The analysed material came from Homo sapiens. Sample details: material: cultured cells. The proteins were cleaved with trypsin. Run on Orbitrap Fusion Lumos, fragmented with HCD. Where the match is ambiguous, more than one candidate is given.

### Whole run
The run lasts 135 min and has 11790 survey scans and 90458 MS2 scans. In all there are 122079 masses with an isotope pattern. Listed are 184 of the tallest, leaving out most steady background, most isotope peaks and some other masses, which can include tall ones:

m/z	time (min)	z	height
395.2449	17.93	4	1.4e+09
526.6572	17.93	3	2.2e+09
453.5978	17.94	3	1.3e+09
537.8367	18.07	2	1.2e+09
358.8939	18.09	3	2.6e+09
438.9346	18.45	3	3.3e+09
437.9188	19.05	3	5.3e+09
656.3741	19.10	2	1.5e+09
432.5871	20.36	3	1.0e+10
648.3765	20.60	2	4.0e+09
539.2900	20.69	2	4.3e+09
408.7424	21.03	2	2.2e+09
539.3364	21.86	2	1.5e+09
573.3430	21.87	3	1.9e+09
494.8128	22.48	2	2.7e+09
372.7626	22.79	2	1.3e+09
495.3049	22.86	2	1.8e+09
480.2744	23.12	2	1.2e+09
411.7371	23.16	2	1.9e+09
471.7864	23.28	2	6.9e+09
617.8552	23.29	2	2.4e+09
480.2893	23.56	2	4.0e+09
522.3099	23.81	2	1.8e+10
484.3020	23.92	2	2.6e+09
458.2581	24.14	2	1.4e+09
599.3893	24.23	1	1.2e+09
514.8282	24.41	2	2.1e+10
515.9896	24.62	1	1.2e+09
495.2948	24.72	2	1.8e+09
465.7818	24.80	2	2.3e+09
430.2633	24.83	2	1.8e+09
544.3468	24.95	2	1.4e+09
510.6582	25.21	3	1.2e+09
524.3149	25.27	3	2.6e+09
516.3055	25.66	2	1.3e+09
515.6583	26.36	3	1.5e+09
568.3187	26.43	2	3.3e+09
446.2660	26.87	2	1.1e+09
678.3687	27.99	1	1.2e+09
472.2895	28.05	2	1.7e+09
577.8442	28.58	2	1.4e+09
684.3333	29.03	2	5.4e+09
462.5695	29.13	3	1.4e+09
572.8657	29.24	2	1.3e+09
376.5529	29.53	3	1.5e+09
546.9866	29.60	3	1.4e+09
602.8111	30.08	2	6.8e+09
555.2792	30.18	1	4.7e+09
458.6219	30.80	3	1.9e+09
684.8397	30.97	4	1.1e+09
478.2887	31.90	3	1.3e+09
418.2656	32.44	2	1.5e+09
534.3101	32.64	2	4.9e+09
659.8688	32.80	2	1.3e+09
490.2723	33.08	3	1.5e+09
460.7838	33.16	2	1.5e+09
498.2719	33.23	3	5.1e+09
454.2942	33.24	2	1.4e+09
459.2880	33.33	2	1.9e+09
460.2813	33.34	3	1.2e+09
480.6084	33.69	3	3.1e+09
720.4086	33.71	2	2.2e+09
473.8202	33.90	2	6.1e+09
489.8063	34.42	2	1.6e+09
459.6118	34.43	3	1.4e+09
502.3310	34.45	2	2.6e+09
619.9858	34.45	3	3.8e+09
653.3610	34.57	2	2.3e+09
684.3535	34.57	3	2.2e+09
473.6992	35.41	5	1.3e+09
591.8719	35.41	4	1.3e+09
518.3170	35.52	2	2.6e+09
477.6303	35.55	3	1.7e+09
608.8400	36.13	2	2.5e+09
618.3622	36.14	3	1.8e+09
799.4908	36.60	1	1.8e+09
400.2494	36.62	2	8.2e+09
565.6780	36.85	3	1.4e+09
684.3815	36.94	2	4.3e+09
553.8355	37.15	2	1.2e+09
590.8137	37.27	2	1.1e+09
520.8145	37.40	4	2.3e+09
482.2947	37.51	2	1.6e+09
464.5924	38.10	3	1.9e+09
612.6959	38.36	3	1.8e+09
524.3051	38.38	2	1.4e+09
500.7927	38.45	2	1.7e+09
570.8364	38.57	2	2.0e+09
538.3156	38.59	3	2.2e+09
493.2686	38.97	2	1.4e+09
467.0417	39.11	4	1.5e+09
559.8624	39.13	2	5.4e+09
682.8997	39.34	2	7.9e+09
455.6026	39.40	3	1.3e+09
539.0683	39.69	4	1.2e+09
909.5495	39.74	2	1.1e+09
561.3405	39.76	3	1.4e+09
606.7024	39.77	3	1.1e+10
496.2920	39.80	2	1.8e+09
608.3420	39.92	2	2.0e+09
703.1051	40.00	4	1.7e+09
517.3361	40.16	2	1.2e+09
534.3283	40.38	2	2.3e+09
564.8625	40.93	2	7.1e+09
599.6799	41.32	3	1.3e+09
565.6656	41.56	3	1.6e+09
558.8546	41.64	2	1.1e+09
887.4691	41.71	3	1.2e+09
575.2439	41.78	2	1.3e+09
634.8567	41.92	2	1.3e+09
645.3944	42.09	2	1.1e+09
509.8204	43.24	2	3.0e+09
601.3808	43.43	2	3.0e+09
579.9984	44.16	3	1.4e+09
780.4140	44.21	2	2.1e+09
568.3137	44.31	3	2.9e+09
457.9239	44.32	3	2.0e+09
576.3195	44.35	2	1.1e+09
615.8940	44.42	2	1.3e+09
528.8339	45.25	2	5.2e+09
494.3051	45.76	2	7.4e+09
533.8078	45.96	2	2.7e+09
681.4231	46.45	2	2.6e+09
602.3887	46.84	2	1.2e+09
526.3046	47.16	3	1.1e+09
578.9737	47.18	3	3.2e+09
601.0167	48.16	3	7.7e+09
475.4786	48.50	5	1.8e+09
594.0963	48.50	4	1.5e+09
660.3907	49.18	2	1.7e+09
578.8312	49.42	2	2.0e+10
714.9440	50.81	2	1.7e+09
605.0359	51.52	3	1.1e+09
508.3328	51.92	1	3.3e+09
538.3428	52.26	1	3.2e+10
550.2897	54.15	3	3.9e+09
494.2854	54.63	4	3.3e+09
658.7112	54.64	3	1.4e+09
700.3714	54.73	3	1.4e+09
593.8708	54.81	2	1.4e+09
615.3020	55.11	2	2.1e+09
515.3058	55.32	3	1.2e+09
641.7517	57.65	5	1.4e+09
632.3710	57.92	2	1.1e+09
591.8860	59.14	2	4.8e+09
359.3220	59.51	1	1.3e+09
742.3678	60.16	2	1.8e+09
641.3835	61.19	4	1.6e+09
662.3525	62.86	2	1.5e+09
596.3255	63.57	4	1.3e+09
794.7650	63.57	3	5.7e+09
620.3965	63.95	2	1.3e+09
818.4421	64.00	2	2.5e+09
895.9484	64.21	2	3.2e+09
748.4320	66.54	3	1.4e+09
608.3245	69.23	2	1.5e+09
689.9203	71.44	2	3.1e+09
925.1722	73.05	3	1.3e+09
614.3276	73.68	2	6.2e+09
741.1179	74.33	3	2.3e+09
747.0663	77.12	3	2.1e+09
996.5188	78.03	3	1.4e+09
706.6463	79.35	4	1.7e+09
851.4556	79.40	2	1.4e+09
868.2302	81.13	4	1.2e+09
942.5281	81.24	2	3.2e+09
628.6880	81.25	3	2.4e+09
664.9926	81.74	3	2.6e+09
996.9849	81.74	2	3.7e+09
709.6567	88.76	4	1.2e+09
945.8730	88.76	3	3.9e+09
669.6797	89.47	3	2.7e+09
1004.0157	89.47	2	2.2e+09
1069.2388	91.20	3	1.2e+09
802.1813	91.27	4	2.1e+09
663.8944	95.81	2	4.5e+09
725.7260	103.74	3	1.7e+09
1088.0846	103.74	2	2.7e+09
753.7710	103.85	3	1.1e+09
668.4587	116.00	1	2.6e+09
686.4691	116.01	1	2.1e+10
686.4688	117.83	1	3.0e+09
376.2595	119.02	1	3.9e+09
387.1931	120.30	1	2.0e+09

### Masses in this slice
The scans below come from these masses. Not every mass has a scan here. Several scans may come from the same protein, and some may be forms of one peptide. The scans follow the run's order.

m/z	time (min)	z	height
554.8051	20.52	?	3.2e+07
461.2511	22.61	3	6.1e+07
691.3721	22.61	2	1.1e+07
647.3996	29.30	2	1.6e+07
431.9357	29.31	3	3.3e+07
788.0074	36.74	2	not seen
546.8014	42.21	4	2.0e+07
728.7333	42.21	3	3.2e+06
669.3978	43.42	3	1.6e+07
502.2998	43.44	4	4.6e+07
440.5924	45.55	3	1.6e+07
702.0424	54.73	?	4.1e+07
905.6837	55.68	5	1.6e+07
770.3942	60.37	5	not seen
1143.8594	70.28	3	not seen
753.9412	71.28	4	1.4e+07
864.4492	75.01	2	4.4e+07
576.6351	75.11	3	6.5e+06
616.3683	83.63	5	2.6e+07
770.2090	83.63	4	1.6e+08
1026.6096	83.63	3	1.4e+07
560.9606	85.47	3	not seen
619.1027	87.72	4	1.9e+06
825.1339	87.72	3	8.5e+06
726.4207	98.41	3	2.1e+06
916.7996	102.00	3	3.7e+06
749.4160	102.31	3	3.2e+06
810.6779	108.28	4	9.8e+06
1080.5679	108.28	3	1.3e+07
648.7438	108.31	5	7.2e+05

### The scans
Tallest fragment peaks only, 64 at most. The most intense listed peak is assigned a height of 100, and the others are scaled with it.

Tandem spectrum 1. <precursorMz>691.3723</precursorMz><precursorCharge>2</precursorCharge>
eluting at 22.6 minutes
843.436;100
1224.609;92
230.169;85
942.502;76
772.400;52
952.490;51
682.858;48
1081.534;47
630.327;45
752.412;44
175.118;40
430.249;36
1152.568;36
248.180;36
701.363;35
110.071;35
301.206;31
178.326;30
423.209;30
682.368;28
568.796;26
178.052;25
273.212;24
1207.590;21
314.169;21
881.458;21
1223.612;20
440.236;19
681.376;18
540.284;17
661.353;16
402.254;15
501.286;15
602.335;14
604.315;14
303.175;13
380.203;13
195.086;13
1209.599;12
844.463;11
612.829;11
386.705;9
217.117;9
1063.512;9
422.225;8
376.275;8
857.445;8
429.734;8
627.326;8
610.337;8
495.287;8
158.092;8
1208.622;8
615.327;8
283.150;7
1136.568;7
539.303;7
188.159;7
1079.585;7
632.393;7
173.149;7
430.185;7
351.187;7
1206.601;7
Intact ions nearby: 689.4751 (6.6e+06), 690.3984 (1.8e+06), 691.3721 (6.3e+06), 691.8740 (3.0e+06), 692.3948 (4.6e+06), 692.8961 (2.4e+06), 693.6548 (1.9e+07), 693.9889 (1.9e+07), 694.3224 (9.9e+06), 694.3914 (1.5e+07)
Proposed sequence: [TMT6plex]-AEAEAAAVHGAR, probability 99%
From: RNA-binding protein 26 (RBM26, Q5T8P6)
Peak labels: 110.071: immonium H, 158.092: y1-NH3, 175.118: y1, 195.086: HG internal, 230.169: intact tag, 273.212: a1, 301.206: b1, 303.175: y3, 402.254: a2, 422.225: y4-H2O, 423.209: y4-NH3, 430.249: b2, 440.236: y4, 501.286: b3, 539.303: y5, 540.284: b9++, 568.796: b10++, 602.335: a4, 604.315: b11++, 610.337: y6, 630.327: b4, 681.376: y7, 682.368: prec-H2O++, 682.858: prec-NH3++, 701.363: b5, 752.412: y8, 772.400: b6, 843.436: b7, 881.458: y9, 942.502: b8, 952.490: y10, 1081.534: y11

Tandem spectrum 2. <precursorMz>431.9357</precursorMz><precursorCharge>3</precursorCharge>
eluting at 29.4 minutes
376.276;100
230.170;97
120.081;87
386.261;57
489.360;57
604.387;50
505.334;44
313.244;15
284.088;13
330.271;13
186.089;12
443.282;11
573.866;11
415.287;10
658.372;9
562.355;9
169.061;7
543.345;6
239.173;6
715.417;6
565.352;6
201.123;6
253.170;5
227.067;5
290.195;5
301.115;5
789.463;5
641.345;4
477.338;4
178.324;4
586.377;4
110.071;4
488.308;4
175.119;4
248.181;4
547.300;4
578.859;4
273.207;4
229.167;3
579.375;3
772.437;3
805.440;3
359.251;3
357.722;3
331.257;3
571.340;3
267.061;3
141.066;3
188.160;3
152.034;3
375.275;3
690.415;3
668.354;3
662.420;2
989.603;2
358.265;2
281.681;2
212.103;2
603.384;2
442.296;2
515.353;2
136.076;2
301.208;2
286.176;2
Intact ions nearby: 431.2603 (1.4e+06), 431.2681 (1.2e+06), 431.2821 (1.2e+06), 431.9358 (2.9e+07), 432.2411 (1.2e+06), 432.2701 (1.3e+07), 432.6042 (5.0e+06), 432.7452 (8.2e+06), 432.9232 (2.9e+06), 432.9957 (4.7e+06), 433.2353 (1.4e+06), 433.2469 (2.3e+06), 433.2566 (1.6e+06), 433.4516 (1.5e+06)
Proposed sequence: FK[TMT6plex]GQDLK[TMT6plex], probability 99%
From: RNA-binding protein 26 (RBM26, Q5T8P6)
Peak labels: 120.081: immonium F, 186.089: GQ internal, 230.170: intact tag, 253.170: b2++, 281.681: b3++, 301.115: GQD internal, 357.722: y4-H2O++, 358.265: y1-H2O, 359.251: y1-NH3, 376.276: y1, 415.287: K[TMT6plex]G internal, 477.338: a2, 488.308: b2-NH3, 489.360: y2, 505.334: b2, 543.345: K[TMT6plex]GQ internal, 562.355: b3, 565.352: y6-NH3++, 573.866: y6++, 586.377: y3-H2O, 604.387: y3, 658.372: K[TMT6plex]GQD internal, 662.420: a4, 690.415: b4, 715.417: y4-NH3, 772.437: y5-NH3, 789.463: y5, 805.440: b5

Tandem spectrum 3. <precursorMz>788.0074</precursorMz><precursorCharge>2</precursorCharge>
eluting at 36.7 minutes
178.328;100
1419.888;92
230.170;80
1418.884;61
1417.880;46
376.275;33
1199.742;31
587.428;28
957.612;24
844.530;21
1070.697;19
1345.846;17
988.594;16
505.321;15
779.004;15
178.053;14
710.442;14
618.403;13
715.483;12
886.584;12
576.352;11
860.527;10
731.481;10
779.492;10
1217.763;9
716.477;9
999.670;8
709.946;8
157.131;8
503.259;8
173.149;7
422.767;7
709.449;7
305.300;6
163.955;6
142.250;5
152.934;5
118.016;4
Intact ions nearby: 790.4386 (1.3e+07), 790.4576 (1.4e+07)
Proposed sequence: [TMT6plex]-K[TMT6plex]QEILEK[TMT6plex], probability 99%
From: RNA-binding protein 26 (RBM26, Q5T8P6) (or a close relative)
Peak labels: 230.170: intact tag, 376.275: y1, 505.321: y2, 587.428: b1, 618.403: y3, 715.483: b2, 731.481: y4, 779.004: prec-H2O++, 779.492: prec-NH3++, 844.530: b3, 860.527: y5, 957.612: b4, 988.594: y6, 1070.697: b5, 1199.742: b6

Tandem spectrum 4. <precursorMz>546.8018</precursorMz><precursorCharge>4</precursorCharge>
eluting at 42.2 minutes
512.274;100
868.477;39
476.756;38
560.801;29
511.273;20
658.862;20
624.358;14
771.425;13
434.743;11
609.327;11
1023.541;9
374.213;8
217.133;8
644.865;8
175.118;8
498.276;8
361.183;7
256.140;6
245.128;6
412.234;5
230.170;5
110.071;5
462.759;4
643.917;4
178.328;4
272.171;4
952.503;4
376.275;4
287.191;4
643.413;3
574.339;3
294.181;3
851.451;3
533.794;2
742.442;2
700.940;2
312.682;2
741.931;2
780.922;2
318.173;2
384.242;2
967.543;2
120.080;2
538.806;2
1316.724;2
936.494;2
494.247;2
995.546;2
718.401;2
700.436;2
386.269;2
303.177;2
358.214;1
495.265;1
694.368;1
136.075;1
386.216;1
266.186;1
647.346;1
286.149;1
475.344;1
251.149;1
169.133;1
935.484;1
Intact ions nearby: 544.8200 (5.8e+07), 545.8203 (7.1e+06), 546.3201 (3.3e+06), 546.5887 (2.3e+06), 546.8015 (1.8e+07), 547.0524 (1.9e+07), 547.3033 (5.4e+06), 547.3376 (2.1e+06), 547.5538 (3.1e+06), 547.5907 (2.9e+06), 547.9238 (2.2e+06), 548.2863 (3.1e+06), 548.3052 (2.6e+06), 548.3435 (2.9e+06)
Proposed sequence: [TMT6plex]-RPPENEAPPVPFLHAQR, probability 99%
From: GPI-anchor transamidase component PIGT (PIGT, Q969N2)
Peak labels: 110.071: immonium H, 120.080: immonium F, 175.118: y1, 217.133: PF-CO internal, 230.170: intact tag, 245.128: PF internal, 251.149: LH internal, 256.140: y4++, 286.149: y2-NH3, 294.181: PPV internal, 303.177: y2, 312.682: y5++, 358.214: PFL internal, 374.213: y3, 386.216: y6++, 386.269: b1, 412.234: b5++, 434.743: y7++, 476.756: b6++, 494.247: y4-NH3, 511.273: y4, 512.274: b7++, 560.801: b8++, 609.327: b9++, 624.358: y5, 658.862: b10++, 694.368: PFLHAQ internal, 771.425: y6, 780.922: b12++, 868.477: y7, 935.484: b6-NH3, 952.503: b6, 967.543: y8, 995.546: a7, 1023.541: b7, 1316.724: b10

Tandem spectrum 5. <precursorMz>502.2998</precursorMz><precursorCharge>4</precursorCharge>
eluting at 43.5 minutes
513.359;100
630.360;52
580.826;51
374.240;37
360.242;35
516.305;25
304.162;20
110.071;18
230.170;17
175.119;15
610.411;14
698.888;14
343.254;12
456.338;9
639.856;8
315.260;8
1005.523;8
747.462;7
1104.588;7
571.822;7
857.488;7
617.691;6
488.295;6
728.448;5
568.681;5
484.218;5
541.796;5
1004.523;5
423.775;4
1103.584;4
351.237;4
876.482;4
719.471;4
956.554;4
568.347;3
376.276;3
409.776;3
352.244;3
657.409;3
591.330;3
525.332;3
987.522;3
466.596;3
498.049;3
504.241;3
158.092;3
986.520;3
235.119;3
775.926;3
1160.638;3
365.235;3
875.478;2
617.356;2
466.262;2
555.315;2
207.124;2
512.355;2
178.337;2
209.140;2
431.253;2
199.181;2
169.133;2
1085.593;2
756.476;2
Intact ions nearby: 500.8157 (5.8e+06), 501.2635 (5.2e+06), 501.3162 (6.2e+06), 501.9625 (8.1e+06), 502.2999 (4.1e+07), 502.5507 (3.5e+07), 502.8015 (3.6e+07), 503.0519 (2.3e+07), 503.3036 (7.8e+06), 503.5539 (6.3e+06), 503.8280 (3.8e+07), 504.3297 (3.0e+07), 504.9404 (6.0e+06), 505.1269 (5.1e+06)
Proposed sequence: [TMT6plex]-LLGPHVEGLK[TMT6plex]AEER, probability 99%
From: Mesothelin (MSLN, Q13421)
Peak labels: 110.071: immonium H, 158.092: y1-NH3, 175.119: y1, 207.124: PH-CO internal, 230.170: intact tag, 235.119: PH internal, 304.162: y2, 315.260: a1, 343.254: b1, 365.235: b5-H2O++, 374.240: b5++, 423.775: b6++, 431.253: y5++, 456.338: b2, 466.262: y10+++, 466.596: y10+++ isotope, 488.295: b7++, 504.241: y4, 513.359: b3, 516.305: y7++, 525.332: b11+++, 555.315: y13+++, 568.347: b12+++, 568.681: b12+++ isotope, 571.822: y8-H2O++, 580.826: y8++, 610.411: b4, 630.360: y9++, 657.409: EGLK[TMT6plex] internal, 698.888: y10++, 775.926: y12++, 1160.638: y8

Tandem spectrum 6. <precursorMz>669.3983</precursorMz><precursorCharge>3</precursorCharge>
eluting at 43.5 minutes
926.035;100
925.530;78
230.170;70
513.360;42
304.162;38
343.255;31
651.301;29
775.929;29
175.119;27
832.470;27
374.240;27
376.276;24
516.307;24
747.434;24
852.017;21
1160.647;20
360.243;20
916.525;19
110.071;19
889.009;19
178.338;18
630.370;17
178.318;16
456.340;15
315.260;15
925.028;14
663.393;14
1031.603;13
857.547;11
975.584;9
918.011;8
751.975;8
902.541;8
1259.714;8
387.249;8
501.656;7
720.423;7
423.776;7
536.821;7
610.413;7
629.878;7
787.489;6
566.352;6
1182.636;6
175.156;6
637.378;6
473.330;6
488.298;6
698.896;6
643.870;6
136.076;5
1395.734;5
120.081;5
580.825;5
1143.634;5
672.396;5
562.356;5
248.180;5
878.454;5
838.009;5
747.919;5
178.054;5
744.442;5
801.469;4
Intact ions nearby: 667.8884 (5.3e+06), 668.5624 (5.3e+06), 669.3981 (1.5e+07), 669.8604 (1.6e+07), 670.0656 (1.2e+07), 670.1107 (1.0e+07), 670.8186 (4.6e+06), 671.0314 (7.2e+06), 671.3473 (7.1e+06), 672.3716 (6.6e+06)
Same neutral mass as scan 5, at another charge and at about the same time. Recurring here: that scan's y1, y2, y7++, y8, y8++, y9++, y10++ and y12++.
Proposed sequence: [TMT6plex]-LLGPHVEGLK[TMT6plex]AEER, probability 99%
From: Mesothelin (MSLN, Q13421)
Peak labels: 110.071: immonium H, 175.119: y1, 230.170: intact tag, 304.162: y2, 315.260: a1, 343.255: b1, 374.240: b5++, 423.776: b6++, 456.340: b2, 488.298: b7++, 513.360: b3, 516.307: y7++, 580.825: y8++, 610.413: b4, 630.370: y9++, 663.393: prec-H2O+++, 698.896: y10++, 751.975: b10++, 775.929: y12++, 787.489: b11++, 832.470: y13++, 852.017: b12++, 916.525: b13++, 975.584: b7, 1031.603: y7, 1143.634: y8-NH3, 1160.647: y8, 1259.714: y9

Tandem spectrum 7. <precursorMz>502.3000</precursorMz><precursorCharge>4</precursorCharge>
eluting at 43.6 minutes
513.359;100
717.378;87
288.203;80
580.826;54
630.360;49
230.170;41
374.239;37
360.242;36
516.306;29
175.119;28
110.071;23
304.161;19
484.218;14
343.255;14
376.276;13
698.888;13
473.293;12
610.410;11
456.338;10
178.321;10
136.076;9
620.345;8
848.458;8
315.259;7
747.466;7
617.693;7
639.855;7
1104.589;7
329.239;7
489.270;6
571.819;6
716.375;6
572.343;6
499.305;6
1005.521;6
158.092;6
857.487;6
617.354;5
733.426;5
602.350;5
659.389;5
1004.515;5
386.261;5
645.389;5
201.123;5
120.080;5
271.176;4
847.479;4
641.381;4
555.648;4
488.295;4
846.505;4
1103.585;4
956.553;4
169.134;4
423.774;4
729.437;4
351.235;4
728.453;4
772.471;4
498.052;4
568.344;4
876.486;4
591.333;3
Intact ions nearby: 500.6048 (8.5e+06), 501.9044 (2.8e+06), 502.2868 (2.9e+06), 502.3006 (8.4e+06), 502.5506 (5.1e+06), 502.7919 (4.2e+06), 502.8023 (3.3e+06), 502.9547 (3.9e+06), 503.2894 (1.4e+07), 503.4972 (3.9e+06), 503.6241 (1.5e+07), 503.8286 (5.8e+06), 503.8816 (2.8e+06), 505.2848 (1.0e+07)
The same precursor as scan 5 and at about the same time. Shared peaks include that scan's b7++, b12+++, y1, y2, y7++, y8++, y9++ and y10++.
Proposed sequence: [TMT6plex]-LLGPHVEGLK[TMT6plex]AEER, probability 99%
From: Mesothelin (MSLN, Q13421)
Peak labels: 110.071: immonium H, 158.092: y1-NH3, 175.119: y1, 230.170: intact tag, 304.161: y2, 315.259: a1, 343.255: b1, 374.239: b5++, 423.774: b6++, 456.338: b2, 488.295: b7++, 513.359: b3, 516.306: y7++, 568.344: b12+++, 571.819: y8-H2O++, 580.826: y8++, 610.410: b4, 630.360: y9++, 698.888: y10++, 747.466: b5

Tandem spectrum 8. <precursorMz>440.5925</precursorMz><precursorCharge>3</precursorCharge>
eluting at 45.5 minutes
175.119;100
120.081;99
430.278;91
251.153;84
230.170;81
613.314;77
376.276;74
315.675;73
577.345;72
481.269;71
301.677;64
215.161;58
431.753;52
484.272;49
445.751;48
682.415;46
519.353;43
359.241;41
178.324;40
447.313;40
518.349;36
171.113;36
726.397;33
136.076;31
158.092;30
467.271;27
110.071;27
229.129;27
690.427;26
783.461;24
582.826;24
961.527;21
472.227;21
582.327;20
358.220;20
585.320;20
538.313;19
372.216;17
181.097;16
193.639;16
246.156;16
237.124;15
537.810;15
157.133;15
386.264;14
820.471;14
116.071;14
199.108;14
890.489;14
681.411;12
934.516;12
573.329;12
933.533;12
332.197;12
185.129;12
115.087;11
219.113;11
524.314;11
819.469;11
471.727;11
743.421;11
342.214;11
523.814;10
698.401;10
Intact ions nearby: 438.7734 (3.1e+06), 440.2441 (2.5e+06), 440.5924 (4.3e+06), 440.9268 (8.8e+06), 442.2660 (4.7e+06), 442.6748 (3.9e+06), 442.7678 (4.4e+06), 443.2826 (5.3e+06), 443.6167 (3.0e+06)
Proposed sequence: [TMT6plex]-RDELFALAR, probability 99%
From: NGFI-A-binding protein 1 (NAB1, Q13506)
Peak labels: 120.081: immonium F, 157.133: AL-CO internal, 158.092: y1-NH3, 175.119: y1, 185.129: AL internal, 193.639: b1++, 219.113: FA internal, 229.129: y2-NH3, 230.170: intact tag, 246.156: y2, 251.153: b2++, 315.675: b3++, 332.197: LFA internal, 342.214: y3-NH3, 359.241: y3, 372.216: b4++, 430.278: y4, 445.751: b5++, 481.269: b6++, 484.272: b2-NH3, 537.810: b7++, 538.313: b7++ isotope, 573.329: b8++, 577.345: y5, 613.314: b3-NH3, 690.427: y6, 726.397: b4-NH3, 743.421: b4, 819.469: y7, 890.489: b5, 933.533: a6, 961.527: b6

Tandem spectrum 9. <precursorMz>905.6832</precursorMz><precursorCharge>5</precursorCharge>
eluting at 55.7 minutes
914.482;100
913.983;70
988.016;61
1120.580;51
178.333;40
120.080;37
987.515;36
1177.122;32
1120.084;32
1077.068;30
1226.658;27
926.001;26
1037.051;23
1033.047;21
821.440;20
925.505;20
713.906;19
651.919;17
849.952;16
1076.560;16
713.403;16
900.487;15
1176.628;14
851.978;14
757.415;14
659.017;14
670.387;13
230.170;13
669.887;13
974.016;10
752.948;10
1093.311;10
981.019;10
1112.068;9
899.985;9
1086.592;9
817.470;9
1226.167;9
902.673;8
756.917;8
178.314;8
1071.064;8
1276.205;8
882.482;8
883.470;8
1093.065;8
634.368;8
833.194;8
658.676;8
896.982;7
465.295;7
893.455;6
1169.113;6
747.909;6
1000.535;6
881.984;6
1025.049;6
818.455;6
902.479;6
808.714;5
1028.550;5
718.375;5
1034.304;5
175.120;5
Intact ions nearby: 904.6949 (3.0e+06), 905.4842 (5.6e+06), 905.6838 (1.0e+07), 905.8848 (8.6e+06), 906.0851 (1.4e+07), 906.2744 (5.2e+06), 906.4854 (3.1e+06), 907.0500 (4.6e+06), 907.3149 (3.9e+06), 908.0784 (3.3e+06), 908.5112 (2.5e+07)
Proposed sequence: [TMT6plex]-LIAASSRPNQASSEGQFVVLSSSQSEESDLGEGGK[TMT6plex]K[TMT6plex]R as its M+1 isotope, probability 98%
From: DCC-interacting protein 13-alpha (APPL1, Q9UKG1)
Peak labels: 120.080: immonium F, 175.120: y1, 230.170: intact tag, 634.368: b10++, 651.919: y8++, 669.887: b11++, 670.387: b11++ isotope, 713.403: b12++, 713.906: b12++ isotope, 747.909: b13-H2O++, 752.948: y10++, 756.917: b13++, 757.415: b13++ isotope, 817.470: y11++, 821.440: b14++, 849.952: b15++, 881.984: y12++, 882.482: y12++ isotope, 913.983: b16++, 914.482: b16++ isotope, 925.505: y13++, 926.001: y13++ isotope, 981.019: y14-NH3++, 987.515: b17++, 988.016: b17++ isotope, 1028.550: b18-NH3++, 1033.047: y15++, 1037.051: b18++, 1076.560: y16++, 1077.068: y16++ isotope, 1086.592: b19++, 1120.084: y17++, 1120.580: y17++ isotope, 1176.628: y18++, 1177.122: y18++ isotope, 1226.167: y19++, 1226.658: y19++ isotope

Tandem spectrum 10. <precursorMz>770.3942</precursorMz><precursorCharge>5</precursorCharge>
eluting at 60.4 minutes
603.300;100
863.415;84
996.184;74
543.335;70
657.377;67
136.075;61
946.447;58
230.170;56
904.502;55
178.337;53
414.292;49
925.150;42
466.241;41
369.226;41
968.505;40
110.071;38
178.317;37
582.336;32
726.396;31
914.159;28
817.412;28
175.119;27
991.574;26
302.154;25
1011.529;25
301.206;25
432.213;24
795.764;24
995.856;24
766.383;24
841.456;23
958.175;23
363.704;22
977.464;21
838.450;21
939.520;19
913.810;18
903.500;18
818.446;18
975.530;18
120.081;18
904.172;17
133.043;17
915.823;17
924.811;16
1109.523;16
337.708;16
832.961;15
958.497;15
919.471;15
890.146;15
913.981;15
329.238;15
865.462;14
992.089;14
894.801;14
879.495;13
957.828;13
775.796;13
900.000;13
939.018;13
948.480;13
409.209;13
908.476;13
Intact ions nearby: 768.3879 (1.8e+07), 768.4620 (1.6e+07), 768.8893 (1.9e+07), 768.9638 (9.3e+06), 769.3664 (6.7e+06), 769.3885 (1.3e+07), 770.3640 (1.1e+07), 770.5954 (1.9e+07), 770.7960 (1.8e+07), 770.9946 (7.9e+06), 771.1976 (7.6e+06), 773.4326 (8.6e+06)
Proposed sequence: [TMT6plex]-AIENC[Carbamidomethyl]EYAFNLK[TMT6plex]K[TMT6plex]DEVC[Carbamidomethyl]VNPYHYQR, probability 99%
From: Mothers against decapentaplegic homolog 2 (SMAD2, Q15796)
Peak labels: 110.071: immonium H, 120.081: immonium F, 133.043: immonium C(cam), 136.075: immonium Y, 175.119: y1, 230.170: intact tag, 301.206: b1, 302.154: y4++, 414.292: b2, 432.213: y6++, 466.241: y3, 543.335: b3, 603.300: y4, 657.377: b4, 817.412: b5, 838.450: b15+++, 863.415: y6, 890.146: y17+++, 913.810: y18+++, 924.811: b17+++, 925.150: b17+++ isotope, 946.447: b6, 957.828: b18+++, 977.464: y7, 995.856: b19+++, 996.184: b19+++ isotope, 1109.523: b7

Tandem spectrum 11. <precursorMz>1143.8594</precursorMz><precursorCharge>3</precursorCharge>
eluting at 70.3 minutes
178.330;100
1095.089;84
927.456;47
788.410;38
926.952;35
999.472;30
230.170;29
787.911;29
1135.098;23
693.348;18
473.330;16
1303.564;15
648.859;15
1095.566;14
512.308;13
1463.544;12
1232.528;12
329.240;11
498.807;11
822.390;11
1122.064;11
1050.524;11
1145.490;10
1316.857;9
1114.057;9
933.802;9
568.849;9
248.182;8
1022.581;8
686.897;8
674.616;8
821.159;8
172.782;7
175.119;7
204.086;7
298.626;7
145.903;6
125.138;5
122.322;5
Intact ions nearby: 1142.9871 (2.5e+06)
Proposed sequence: [TMT6plex]-YK[TMT6plex]C[Carbamidomethyl]LIC[Carbamidomethyl]YDYDLC[Carbamidomethyl]ASC[Carbamidomethyl]YESGATTTR as its M+1 isotope, probability 90%
From: E3 ubiquitin-protein ligase KCMF1 (KCMF1, Q9P0J7)
Peak labels: 175.119: y1, 230.170: intact tag, 512.308: b4++, 568.849: b5++, 648.859: b6++, 693.348: y7, 787.911: b8++, 788.410: b8++ isotope, 822.390: y8, 926.952: b10++, 927.456: b10++ isotope, 1145.490: y10, 1232.528: y11, 1303.564: y12

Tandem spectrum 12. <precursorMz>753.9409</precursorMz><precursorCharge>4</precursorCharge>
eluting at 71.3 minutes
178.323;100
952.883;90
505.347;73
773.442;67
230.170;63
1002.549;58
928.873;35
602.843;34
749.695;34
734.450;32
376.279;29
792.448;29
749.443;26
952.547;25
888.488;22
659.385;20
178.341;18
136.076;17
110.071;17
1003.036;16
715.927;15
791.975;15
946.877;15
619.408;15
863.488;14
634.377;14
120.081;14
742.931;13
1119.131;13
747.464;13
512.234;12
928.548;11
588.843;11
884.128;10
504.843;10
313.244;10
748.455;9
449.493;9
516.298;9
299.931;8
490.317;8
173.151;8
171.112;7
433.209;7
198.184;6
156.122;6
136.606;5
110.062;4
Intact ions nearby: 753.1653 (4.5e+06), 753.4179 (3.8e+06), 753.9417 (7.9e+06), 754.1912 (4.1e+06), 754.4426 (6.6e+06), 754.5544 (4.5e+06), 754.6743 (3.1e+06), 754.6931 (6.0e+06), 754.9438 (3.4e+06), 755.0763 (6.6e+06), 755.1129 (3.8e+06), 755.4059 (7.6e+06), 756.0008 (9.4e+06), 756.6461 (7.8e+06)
Proposed sequence: [TMT6plex]-TQMQK[TMT6plex]ELLDTELDLYK[TMT6plex]K[TMT6plex], probability 90%
From: RNA-binding protein 26 (RBM26, Q5T8P6)
Peak labels: 136.076: immonium Y, 230.170: intact tag, 376.279: y1, 505.347: y4++, 602.843: b6++, 619.408: y6++, 659.385: b7++, 715.927: b8++, 734.450: y8++, 749.443: prec-H2O++++, 749.695: prec-NH3++++, 773.442: b9++, 888.488: b11++, 1002.549: b13++

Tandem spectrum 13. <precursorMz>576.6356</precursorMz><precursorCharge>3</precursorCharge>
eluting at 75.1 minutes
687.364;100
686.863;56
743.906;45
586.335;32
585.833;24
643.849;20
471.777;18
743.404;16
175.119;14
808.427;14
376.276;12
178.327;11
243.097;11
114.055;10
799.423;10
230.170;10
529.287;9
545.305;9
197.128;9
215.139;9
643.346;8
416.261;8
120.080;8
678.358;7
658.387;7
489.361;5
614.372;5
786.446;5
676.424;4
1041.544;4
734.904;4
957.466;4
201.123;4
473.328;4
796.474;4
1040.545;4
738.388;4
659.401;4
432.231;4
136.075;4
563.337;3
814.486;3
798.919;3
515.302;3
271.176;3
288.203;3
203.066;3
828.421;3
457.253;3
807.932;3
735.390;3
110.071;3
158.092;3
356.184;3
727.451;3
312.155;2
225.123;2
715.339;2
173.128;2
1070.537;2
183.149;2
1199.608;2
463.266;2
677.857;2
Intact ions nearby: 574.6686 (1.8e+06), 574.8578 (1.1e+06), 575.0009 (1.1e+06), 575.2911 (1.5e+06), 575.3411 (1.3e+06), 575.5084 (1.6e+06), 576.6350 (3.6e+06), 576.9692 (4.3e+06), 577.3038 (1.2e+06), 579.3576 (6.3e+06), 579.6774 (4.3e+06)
Proposed sequence: [Acetyl]-AEISDLDRQIEQLR, probability 99%
From: Serine/threonine-protein phosphatase 4 catalytic subunit (PPP4C, P60510)
Peak labels: 114.055: b1, 158.092: y1-NH3, 173.128: IS-CO internal, 175.119: y1, 201.123: IS internal, 203.066: SD internal, 243.097: b2, 271.176: y2-NH3, 288.203: y2, 356.184: b3, 416.261: y3, 463.266: y7-NH3++, 471.777: y7++, 529.287: y8++, 545.305: y4, 585.833: y9++, 586.335: y9++ isotope, 643.346: y10++, 658.387: y5, 677.857: y11-H2O++, 686.863: y11++, 743.404: y12++, 786.446: y6, 798.919: y13-H2O++, 807.932: y13++, 1040.545: y8-NH3, 1041.544: y8-NH3 isotope

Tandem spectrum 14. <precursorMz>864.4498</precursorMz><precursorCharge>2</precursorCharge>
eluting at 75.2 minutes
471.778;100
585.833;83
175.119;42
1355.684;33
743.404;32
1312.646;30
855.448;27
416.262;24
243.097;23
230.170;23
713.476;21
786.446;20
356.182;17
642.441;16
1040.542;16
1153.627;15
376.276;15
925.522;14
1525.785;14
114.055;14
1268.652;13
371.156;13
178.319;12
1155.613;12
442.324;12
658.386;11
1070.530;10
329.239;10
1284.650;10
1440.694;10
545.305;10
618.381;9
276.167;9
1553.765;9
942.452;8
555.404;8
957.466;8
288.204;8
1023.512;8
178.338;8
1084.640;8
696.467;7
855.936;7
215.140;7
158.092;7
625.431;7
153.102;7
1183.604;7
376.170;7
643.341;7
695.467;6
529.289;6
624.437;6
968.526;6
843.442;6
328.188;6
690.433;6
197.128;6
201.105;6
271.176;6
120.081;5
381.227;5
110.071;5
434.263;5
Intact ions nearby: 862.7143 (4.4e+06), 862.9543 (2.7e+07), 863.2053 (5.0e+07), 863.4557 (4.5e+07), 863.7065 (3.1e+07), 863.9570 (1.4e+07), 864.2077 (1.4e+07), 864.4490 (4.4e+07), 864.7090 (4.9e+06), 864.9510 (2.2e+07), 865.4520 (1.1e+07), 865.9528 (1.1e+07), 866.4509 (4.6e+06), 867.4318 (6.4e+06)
Same neutral mass as scan 13, in a different charge state and at about the same time. Recurring here: scan 13's y4, y5, y6, y7++, y8++, y9++, y10++ and y12++.
Proposed sequence: [Acetyl]-AEISDLDRQIEQLR, probability 99%
From: Serine/threonine-protein phosphatase 4 catalytic subunit (PPP4C, P60510)
Peak labels: 114.055: b1, 158.092: y1-NH3, 175.119: y1, 243.097: b2, 271.176: y2-NH3, 288.204: y2, 328.188: a3, 356.182: b3, 416.262: y3, 471.778: y7++, 529.289: y8++, 545.305: y4, 585.833: y9++, 643.341: y10++, 658.386: y5, 743.404: y12++, 786.446: y6, 855.448: prec-H2O++, 855.936: prec-NH3++, 925.522: y7-NH3, 942.452: b8, 1040.542: y8-NH3, 1153.627: y9-NH3, 1183.604: b10, 1268.652: y10-NH3, 1284.650: a11, 1312.646: b11, 1355.684: y11-NH3, 1440.694: b12, 1525.785: a13, 1553.765: b13

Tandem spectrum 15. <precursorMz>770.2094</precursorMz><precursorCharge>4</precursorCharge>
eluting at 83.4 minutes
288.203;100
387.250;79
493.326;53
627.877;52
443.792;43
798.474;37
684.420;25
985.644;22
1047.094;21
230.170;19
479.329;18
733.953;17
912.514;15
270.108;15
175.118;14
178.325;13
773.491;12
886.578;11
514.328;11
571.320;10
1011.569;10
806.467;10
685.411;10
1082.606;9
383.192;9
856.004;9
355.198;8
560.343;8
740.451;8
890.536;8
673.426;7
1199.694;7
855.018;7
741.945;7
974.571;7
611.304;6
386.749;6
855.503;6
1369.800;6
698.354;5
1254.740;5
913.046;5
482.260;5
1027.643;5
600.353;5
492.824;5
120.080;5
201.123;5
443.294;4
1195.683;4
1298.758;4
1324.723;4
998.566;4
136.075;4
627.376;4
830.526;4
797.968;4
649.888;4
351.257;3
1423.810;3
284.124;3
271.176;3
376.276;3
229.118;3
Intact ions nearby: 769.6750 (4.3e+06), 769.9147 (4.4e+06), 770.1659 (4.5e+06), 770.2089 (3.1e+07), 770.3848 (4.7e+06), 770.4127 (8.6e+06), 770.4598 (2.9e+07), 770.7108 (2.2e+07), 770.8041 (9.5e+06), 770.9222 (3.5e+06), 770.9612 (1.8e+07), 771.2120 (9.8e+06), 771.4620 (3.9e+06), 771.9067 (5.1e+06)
Proposed sequence: [TMT6plex]-AK[TMT6plex]DIVPGDIVEIAVGDK[TMT6plex]VPADIR, probability 99%
From: Sarcoplasmic/endoplasmic reticulum calcium ATPase 2 (ATP2A2, P16615)
Peak labels: 175.118: y1, 201.123: DI-CO internal, 229.118: DI internal, 230.170: intact tag, 270.108: PGD internal, 271.176: y2-NH3, 284.124: PAD internal, 288.203: y2, 383.192: PGDI internal, 387.250: b3++, 443.792: b4++, 482.260: PGDIV internal, 493.326: b5++, 514.328: y7++, 571.320: y5, 600.353: y9++, 611.304: PGDIVE internal, 627.877: b8++, 649.888: y10++, 684.420: b9++, 733.953: b10++, 741.945: y12++, 773.491: b3, 798.474: b11++, 806.467: y13++, 855.018: b12++, 856.004: y14++, 886.578: b4, 890.536: b13++, 985.644: b5, 998.566: y17++, 1027.643: y7, 1047.094: y18++, 1199.694: y9, 1254.740: b8, 1298.758: y10, 1369.800: y11

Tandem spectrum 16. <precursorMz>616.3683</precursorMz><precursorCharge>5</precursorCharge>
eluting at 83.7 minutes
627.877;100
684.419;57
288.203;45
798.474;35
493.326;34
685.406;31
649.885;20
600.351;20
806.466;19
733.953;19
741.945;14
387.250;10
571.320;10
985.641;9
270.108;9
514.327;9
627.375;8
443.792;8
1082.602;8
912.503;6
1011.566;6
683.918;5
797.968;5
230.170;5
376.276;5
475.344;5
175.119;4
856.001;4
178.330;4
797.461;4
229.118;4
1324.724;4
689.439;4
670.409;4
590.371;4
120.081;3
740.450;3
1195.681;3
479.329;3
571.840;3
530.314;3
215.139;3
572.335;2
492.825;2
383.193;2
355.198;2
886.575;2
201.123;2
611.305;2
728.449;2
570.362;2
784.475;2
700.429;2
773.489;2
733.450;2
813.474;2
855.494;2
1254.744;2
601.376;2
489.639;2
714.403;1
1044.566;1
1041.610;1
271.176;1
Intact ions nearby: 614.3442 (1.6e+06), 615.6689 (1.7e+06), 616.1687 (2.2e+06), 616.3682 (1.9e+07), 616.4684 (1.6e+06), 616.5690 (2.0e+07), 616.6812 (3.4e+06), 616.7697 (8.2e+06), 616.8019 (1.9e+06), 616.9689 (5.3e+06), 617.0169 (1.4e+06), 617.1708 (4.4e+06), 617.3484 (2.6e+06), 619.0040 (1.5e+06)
Same neutral mass as scan 15, in a different charge state and at about the same time. Shared peaks include scan 15's y2, y5, y7++, y9++, y10++, y12++, y13++ and y14++.
Proposed sequence: [TMT6plex]-AK[TMT6plex]DIVPGDIVEIAVGDK[TMT6plex]VPADIR, probability 99%
From: Sarcoplasmic/endoplasmic reticulum calcium ATPase 2 (ATP2A2, P16615)
Peak labels: 175.119: y1, 201.123: DI-CO internal, 229.118: DI internal, 230.170: intact tag, 270.108: PGD internal, 271.176: y2-NH3, 288.203: y2, 383.193: PGDI internal, 387.250: b3++, 443.792: b4++, 493.326: b5++, 514.327: y7++, 530.314: GDK[TMT6plex] internal, 570.362: b7++, 571.320: y5, 571.840: y8++, 600.351: y9++, 611.305: PGDIVE internal, 627.877: b8++, 649.885: y10++, 684.419: b9++, 685.406: y11++, 733.953: b10++, 741.945: y12++, 773.489: b3, 797.461: y13-H2O++, 797.968: y13-H2O++ isotope, 798.474: b11++, 806.466: y13++, 856.001: y14++, 886.575: b4, 985.641: b5, 1254.744: b8

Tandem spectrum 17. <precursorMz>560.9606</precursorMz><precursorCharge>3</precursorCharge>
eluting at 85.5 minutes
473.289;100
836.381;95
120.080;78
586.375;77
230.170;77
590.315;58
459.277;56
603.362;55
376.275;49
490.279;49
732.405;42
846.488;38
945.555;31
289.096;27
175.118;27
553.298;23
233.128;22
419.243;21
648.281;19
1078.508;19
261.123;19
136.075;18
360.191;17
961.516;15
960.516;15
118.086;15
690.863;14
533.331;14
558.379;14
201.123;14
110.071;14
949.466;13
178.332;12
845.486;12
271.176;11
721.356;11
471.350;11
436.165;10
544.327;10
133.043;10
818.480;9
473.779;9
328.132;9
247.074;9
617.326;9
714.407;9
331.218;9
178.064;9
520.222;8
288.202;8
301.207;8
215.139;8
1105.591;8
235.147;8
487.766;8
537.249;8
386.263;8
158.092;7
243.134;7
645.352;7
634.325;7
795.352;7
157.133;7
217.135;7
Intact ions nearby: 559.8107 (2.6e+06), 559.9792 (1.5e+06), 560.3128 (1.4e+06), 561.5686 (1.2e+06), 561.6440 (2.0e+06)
Proposed sequence: [TMT6plex]-TQMMDLELAMLR, probability 99%
From: Protein ITPRID2 (ITPRID2, P28290)
Peak labels: 158.092: y1-NH3, 175.118: y1, 230.170: intact tag, 271.176: y2-NH3, 288.202: y2, 331.218: b1, 419.243: y3, 459.277: b2, 490.279: y4, 590.315: b3, 603.362: y5, 721.356: b4, 732.405: y6, 836.381: b5, 845.486: y7, 949.466: b6, 960.516: y8, 961.516: y8 isotope, 1078.508: b7

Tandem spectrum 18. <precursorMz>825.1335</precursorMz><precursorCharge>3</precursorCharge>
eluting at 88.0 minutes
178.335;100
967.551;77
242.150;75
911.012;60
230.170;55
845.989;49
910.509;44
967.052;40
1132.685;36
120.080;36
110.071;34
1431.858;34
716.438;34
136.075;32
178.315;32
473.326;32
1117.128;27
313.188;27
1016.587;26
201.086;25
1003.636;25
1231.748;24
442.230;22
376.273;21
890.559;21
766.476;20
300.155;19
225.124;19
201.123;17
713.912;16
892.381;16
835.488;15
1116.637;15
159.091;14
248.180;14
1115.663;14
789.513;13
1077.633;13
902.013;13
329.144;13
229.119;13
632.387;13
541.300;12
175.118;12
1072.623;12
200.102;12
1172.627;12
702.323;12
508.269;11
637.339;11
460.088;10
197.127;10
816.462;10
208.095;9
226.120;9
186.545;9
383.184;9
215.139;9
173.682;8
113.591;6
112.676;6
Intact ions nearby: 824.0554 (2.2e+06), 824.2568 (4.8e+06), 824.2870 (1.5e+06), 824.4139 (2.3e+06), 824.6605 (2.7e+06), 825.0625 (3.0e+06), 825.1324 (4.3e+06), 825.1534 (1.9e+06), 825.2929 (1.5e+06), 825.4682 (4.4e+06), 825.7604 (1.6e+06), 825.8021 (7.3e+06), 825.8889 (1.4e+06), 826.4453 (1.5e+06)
Proposed sequence: LQAEVLEC[Carbamidomethyl]VSLVELTSLK[TMT6plex]GR, probability 99%
From: Adenine phosphoribosyltransferase (APRT, P07741)
Peak labels: 175.118: y1, 225.124: b2-NH3, 230.170: intact tag, 242.150: b2, 300.155: AEV internal, 313.188: b3, 329.144: QAE internal, 442.230: b4, 541.300: b5, 716.438: y11++, 789.513: y5, 845.989: y13++, 890.559: y6, 910.509: y14++, 911.012: y14++ isotope, 967.052: y15++, 967.551: y15++ isotope, 1003.636: y7, 1016.587: y16++, 1115.663: y8-NH3, 1116.637: y18++, 1132.685: y8, 1231.748: y9, 1431.858: y11

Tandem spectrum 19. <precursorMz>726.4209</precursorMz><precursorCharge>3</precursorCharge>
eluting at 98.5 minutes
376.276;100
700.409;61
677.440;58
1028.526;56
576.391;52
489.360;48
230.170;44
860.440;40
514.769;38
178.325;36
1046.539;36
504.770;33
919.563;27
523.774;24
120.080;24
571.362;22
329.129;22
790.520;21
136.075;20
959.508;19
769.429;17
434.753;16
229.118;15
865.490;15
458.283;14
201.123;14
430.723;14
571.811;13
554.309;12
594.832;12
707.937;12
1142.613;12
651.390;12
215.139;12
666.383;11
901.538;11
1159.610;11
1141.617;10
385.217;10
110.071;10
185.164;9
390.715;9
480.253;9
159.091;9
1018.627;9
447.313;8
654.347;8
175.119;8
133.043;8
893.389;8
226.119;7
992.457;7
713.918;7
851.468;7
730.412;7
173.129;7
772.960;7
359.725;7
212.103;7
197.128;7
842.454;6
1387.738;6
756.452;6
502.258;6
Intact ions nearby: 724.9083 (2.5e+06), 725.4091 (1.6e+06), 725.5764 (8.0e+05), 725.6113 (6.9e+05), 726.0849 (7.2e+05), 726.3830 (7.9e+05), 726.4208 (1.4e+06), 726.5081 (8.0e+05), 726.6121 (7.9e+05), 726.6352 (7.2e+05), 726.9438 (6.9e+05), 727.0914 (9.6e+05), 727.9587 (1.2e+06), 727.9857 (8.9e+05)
Proposed sequence: [TMT6plex]-EVLEC[Carbamidomethyl]VSLVELTSLK[TMT6plex], probability 99%
From: Adenine phosphoribosyltransferase (APRT, P07741)
Peak labels: 133.043: immonium C(cam), 173.129: SL-CO internal, 197.128: LT-H2O internal, 201.123: SL internal, 215.139: LT internal, 229.118: VE internal, 230.170: intact tag, 376.276: y1, 458.283: b2, 489.360: y2, 571.362: b3, 576.391: y3, 677.440: y4, 700.409: b4, 730.412: y11-H2O++, 790.520: y5, 860.440: b5, 919.563: y6, 959.508: b6, 1018.627: y7, 1028.526: b7-H2O, 1046.539: b7, 1141.617: b8-H2O, 1142.613: b8-H2O isotope, 1159.610: b8, 1387.738: b10

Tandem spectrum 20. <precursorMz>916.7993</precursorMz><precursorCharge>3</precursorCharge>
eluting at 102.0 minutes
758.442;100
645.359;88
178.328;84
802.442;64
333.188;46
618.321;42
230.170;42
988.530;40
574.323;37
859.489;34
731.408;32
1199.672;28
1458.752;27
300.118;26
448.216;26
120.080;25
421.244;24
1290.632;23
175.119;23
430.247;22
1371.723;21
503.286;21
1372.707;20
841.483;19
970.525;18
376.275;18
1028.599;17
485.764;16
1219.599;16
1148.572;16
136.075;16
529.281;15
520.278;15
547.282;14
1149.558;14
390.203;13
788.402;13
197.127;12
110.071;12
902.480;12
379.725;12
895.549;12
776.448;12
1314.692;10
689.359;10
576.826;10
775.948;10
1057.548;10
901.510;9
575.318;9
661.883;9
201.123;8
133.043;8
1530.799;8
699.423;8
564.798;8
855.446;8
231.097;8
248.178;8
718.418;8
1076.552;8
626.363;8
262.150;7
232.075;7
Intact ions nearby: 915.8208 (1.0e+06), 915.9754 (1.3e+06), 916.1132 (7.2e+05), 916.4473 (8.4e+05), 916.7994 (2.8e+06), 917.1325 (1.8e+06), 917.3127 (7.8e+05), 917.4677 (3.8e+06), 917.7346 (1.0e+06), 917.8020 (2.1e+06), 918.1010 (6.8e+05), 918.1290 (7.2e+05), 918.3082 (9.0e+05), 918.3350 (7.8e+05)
Proposed sequence: [TMT6plex]-C[Carbamidomethyl]LAALTEC[Carbamidomethyl]AASGDGNILALAVDASR, probability 99%
From: Methylmalonyl-CoA mutase, mitochondrial (MMUT, P22033)
Peak labels: 133.043: immonium C(cam), 175.119: y1, 230.170: intact tag, 231.097: TE internal, 232.075: C[Carbamidomethyl]A internal, 262.150: y2, 333.188: y3, 390.203: b1, 448.216: y4, 503.286: b2, 547.282: y5, 574.323: b3, 618.321: y6, 645.359: b4, 731.408: y7, 758.442: b5, 802.442: y8, 841.483: b6-H2O, 859.489: b6, 970.525: b7-H2O, 988.530: b7, 1028.599: y10, 1148.572: b8, 1199.672: y12, 1219.599: b9, 1290.632: b10, 1314.692: y13, 1371.723: y14, 1458.752: y15

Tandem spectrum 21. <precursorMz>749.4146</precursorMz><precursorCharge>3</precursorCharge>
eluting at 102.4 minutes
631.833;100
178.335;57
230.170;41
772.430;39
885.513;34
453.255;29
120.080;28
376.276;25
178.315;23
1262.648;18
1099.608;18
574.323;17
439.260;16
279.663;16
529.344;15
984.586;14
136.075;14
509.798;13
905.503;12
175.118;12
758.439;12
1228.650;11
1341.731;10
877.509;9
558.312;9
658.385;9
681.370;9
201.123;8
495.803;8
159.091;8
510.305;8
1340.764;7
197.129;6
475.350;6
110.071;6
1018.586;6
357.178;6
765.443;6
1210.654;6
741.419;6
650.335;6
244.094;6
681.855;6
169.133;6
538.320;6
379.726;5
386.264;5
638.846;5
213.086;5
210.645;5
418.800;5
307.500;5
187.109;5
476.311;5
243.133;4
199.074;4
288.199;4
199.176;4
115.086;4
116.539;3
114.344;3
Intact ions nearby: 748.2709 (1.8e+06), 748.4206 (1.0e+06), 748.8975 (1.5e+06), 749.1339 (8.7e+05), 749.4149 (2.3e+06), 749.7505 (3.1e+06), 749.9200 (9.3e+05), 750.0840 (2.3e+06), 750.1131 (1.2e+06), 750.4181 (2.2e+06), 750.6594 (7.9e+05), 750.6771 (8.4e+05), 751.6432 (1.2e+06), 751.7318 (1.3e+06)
Proposed sequence: [TMT6plex]-RGDVTFLEDVLNEIQLR, probability 99%
From: Probable arginine--tRNA ligase, mitochondrial (RARS2, Q5T160)
Peak labels: 120.080: immonium F, 175.118: y1, 201.123: VT internal, 230.170: intact tag, 243.133: LE internal, 244.094: NE internal, 279.663: b3++, 288.199: y2, 357.178: LNE internal, 379.726: b5++, 386.264: b1, 453.255: b6++, 509.798: b7++, 529.344: y4, 558.312: b3, 574.323: b8++, 631.833: b9++, 658.385: y5, 681.370: b10++, 741.419: b5-NH3, 758.439: b5, 772.430: y6, 877.509: a6, 885.513: y7, 905.503: b6, 984.586: y8, 1018.586: b7, 1099.608: y9, 1210.654: y10-H2O, 1228.650: y10, 1262.648: b9, 1341.731: y11

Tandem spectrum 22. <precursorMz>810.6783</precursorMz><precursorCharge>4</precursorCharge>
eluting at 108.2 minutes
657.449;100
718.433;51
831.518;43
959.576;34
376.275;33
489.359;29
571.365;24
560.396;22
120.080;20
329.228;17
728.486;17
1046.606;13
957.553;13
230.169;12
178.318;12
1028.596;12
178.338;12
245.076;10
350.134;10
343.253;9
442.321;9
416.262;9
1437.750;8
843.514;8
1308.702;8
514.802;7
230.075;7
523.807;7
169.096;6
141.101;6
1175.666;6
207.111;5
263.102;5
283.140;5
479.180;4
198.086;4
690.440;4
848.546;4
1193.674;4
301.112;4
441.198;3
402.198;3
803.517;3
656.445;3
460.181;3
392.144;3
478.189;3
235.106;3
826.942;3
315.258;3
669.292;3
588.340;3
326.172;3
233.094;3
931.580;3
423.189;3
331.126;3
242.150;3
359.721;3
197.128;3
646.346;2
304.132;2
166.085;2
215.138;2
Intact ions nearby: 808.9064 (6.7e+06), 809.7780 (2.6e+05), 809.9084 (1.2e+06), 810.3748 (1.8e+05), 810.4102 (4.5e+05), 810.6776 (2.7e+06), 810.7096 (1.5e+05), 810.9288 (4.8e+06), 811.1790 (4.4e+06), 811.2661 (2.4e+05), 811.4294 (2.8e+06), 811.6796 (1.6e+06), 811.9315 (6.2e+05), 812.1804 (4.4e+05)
Proposed sequence: [TMT6plex]-IVEFLQSFDEITAMTGDGVNDAPALK[TMT6plex], probability 99%
From: Sarcoplasmic/endoplasmic reticulum calcium ATPase 2 (ATP2A2, P16615)
Peak labels: 120.080: immonium F, 141.101: AP-CO internal, 169.096: AP internal, 197.128: IT-H2O internal, 207.111: SF-CO internal, 215.138: IT internal, 230.075: ND internal, 230.169: intact tag, 233.094: MT internal, 235.106: SF internal, 242.150: LQ internal, 245.076: DE internal, 263.102: FD internal, 301.112: NDA internal, 304.132: TAM internal, 315.258: a1, 329.228: y4++, 331.126: TGDG internal, 343.253: b1, 350.134: SFD internal, 376.275: y1, 392.144: FDE internal, 442.321: b2, 478.189: QSFD internal, 479.180: SFDE internal, 489.359: y2, 560.396: y3, 571.365: b3, 657.449: y4, 690.440: a4, 718.433: b4, 728.486: y5, 803.517: a5, 831.518: b5, 843.514: y6, 931.580: a6, 957.553: y7, 959.576: b6, 1028.596: b7-H2O, 1046.606: b7, 1175.666: b8-H2O, 1193.674: b8, 1308.702: b9, 1437.750: b10

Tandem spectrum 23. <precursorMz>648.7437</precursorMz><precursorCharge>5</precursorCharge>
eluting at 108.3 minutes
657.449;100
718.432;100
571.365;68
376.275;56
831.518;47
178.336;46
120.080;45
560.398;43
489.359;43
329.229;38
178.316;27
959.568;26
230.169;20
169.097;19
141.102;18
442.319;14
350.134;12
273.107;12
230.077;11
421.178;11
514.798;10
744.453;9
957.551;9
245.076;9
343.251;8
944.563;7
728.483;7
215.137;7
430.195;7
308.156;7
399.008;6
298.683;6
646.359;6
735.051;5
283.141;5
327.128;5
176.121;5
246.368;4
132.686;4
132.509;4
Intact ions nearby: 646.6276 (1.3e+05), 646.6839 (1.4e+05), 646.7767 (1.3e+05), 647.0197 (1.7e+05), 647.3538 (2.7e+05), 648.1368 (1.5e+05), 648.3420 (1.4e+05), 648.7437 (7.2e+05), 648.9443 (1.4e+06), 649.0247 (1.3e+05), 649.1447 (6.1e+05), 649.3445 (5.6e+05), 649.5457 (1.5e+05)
Same neutral mass as scan 22, in a different charge state and at about the same time. Shared peaks include that scan's b6, y1, y2, y3, y4, y4++, y5 and y7.
Proposed sequence: [TMT6plex]-IVEFLQSFDEITAMTGDGVNDAPALK[TMT6plex], probability 90%
From: Sarcoplasmic/endoplasmic reticulum calcium ATPase 2 (ATP2A2, P16615)
Peak labels: 120.080: immonium F, 141.102: AP-CO internal, 169.097: AP internal, 215.137: IT internal, 230.077: ND internal, 230.169: intact tag, 245.076: DE internal, 329.229: y4++, 343.251: b1, 350.134: SFD internal, 376.275: y1, 442.319: b2, 489.359: y2, 560.398: y3, 571.365: b3, 657.449: y4, 718.432: b4, 728.483: y5, 831.518: b5, 957.551: y7, 959.568: b6

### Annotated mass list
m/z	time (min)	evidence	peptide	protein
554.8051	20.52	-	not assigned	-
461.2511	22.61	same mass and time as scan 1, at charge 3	[TMT6plex]-AEAEAAAVHGAR	RBM26
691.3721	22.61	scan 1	[TMT6plex]-AEAEAAAVHGAR	RBM26
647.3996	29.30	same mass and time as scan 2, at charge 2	FK[TMT6plex]GQDLK[TMT6plex]	RBM26
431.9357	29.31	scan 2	FK[TMT6plex]GQDLK[TMT6plex]	RBM26
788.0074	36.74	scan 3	[TMT6plex]-K[TMT6plex]QEILEK[TMT6plex]	RBM26 (or a close relative)
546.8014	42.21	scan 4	[TMT6plex]-RPPENEAPPVPFLHAQR	PIGT
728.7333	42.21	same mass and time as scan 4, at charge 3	[TMT6plex]-RPPENEAPPVPFLHAQR	PIGT
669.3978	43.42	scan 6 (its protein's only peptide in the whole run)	[TMT6plex]-LLGPHVEGLK[TMT6plex]AEER	MSLN (rests on one peptide)
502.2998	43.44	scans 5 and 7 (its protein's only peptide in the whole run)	[TMT6plex]-LLGPHVEGLK[TMT6plex]AEER	MSLN (rests on one peptide)
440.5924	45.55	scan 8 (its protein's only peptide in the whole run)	[TMT6plex]-RDELFALAR	NAB1 (rests on one peptide)
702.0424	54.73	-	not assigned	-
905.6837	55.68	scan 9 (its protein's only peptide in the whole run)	[TMT6plex]-LIAASSRPNQASSEGQFVVLSSSQSEESDLGEGGK[TMT6plex]K[TMT6plex]R as its M+1 isotope	APPL1 (rests on one peptide)
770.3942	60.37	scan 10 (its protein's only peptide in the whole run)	[TMT6plex]-AIENC[Carbamidomethyl]EYAFNLK[TMT6plex]K[TMT6plex]DEVC[Carbamidomethyl]VNPYHYQR	SMAD2 (rests on one peptide)
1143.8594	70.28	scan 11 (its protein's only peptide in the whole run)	[TMT6plex]-YK[TMT6plex]C[Carbamidomethyl]LIC[Carbamidomethyl]YDYDLC[Carbamidomethyl]ASC[Carbamidomethyl]YESGATTTR as its M+1 isotope	KCMF1 (rests on one peptide)
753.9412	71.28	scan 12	[TMT6plex]-TQMQK[TMT6plex]ELLDTELDLYK[TMT6plex]K[TMT6plex]	RBM26
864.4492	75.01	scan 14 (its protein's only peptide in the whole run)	[Acetyl]-AEISDLDRQIEQLR	PPP4C (rests on one peptide)
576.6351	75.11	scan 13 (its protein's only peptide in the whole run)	[Acetyl]-AEISDLDRQIEQLR	PPP4C (rests on one peptide)
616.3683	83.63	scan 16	[TMT6plex]-AK[TMT6plex]DIVPGDIVEIAVGDK[TMT6plex]VPADIR	ATP2A2
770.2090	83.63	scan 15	[TMT6plex]-AK[TMT6plex]DIVPGDIVEIAVGDK[TMT6plex]VPADIR	ATP2A2
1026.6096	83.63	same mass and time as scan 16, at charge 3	[TMT6plex]-AK[TMT6plex]DIVPGDIVEIAVGDK[TMT6plex]VPADIR	ATP2A2
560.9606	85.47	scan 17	[TMT6plex]-TQMMDLELAMLR	ITPRID2
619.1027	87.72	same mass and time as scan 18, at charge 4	LQAEVLEC[Carbamidomethyl]VSLVELTSLK[TMT6plex]GR	APRT
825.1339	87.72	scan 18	LQAEVLEC[Carbamidomethyl]VSLVELTSLK[TMT6plex]GR	APRT
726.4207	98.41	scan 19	[TMT6plex]-EVLEC[Carbamidomethyl]VSLVELTSLK[TMT6plex]	APRT
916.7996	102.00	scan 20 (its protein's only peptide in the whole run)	[TMT6plex]-C[Carbamidomethyl]LAALTEC[Carbamidomethyl]AASGDGNILALAVDASR	MMUT (rests on one peptide)
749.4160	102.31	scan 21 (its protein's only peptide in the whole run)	[TMT6plex]-RGDVTFLEDVLNEIQLR	RARS2 (rests on one peptide)
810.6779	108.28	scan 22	[TMT6plex]-IVEFLQSFDEITAMTGDGVNDAPALK[TMT6plex]	ATP2A2
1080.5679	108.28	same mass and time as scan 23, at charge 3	[TMT6plex]-IVEFLQSFDEITAMTGDGVNDAPALK[TMT6plex]	ATP2A2
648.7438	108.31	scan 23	[TMT6plex]-IVEFLQSFDEITAMTGDGVNDAPALK[TMT6plex]	ATP2A2

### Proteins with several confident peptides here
- Scans 1, 2, 3 and 12: 4 peptides of RNA-binding protein 26 (RBM26, Q5T8P6). These scans cover residues 741-747, 808-824 and 936-954 of its 1007 residues. 1 of the peptides could also come from a close relative.
- Scans 15, 16, 22 and 23: 2 peptides of Sarcoplasmic/endoplasmic reticulum calcium ATPase 2 (ATP2A2, P16615). These scans cover residues 142-164 and 686-711 of its 1042 residues.
- Scans 18 and 19: 2 peptides of Adenine phosphoribosyltransferase (APRT, P07741). These scans cover residues 146-165 of its 180 residues.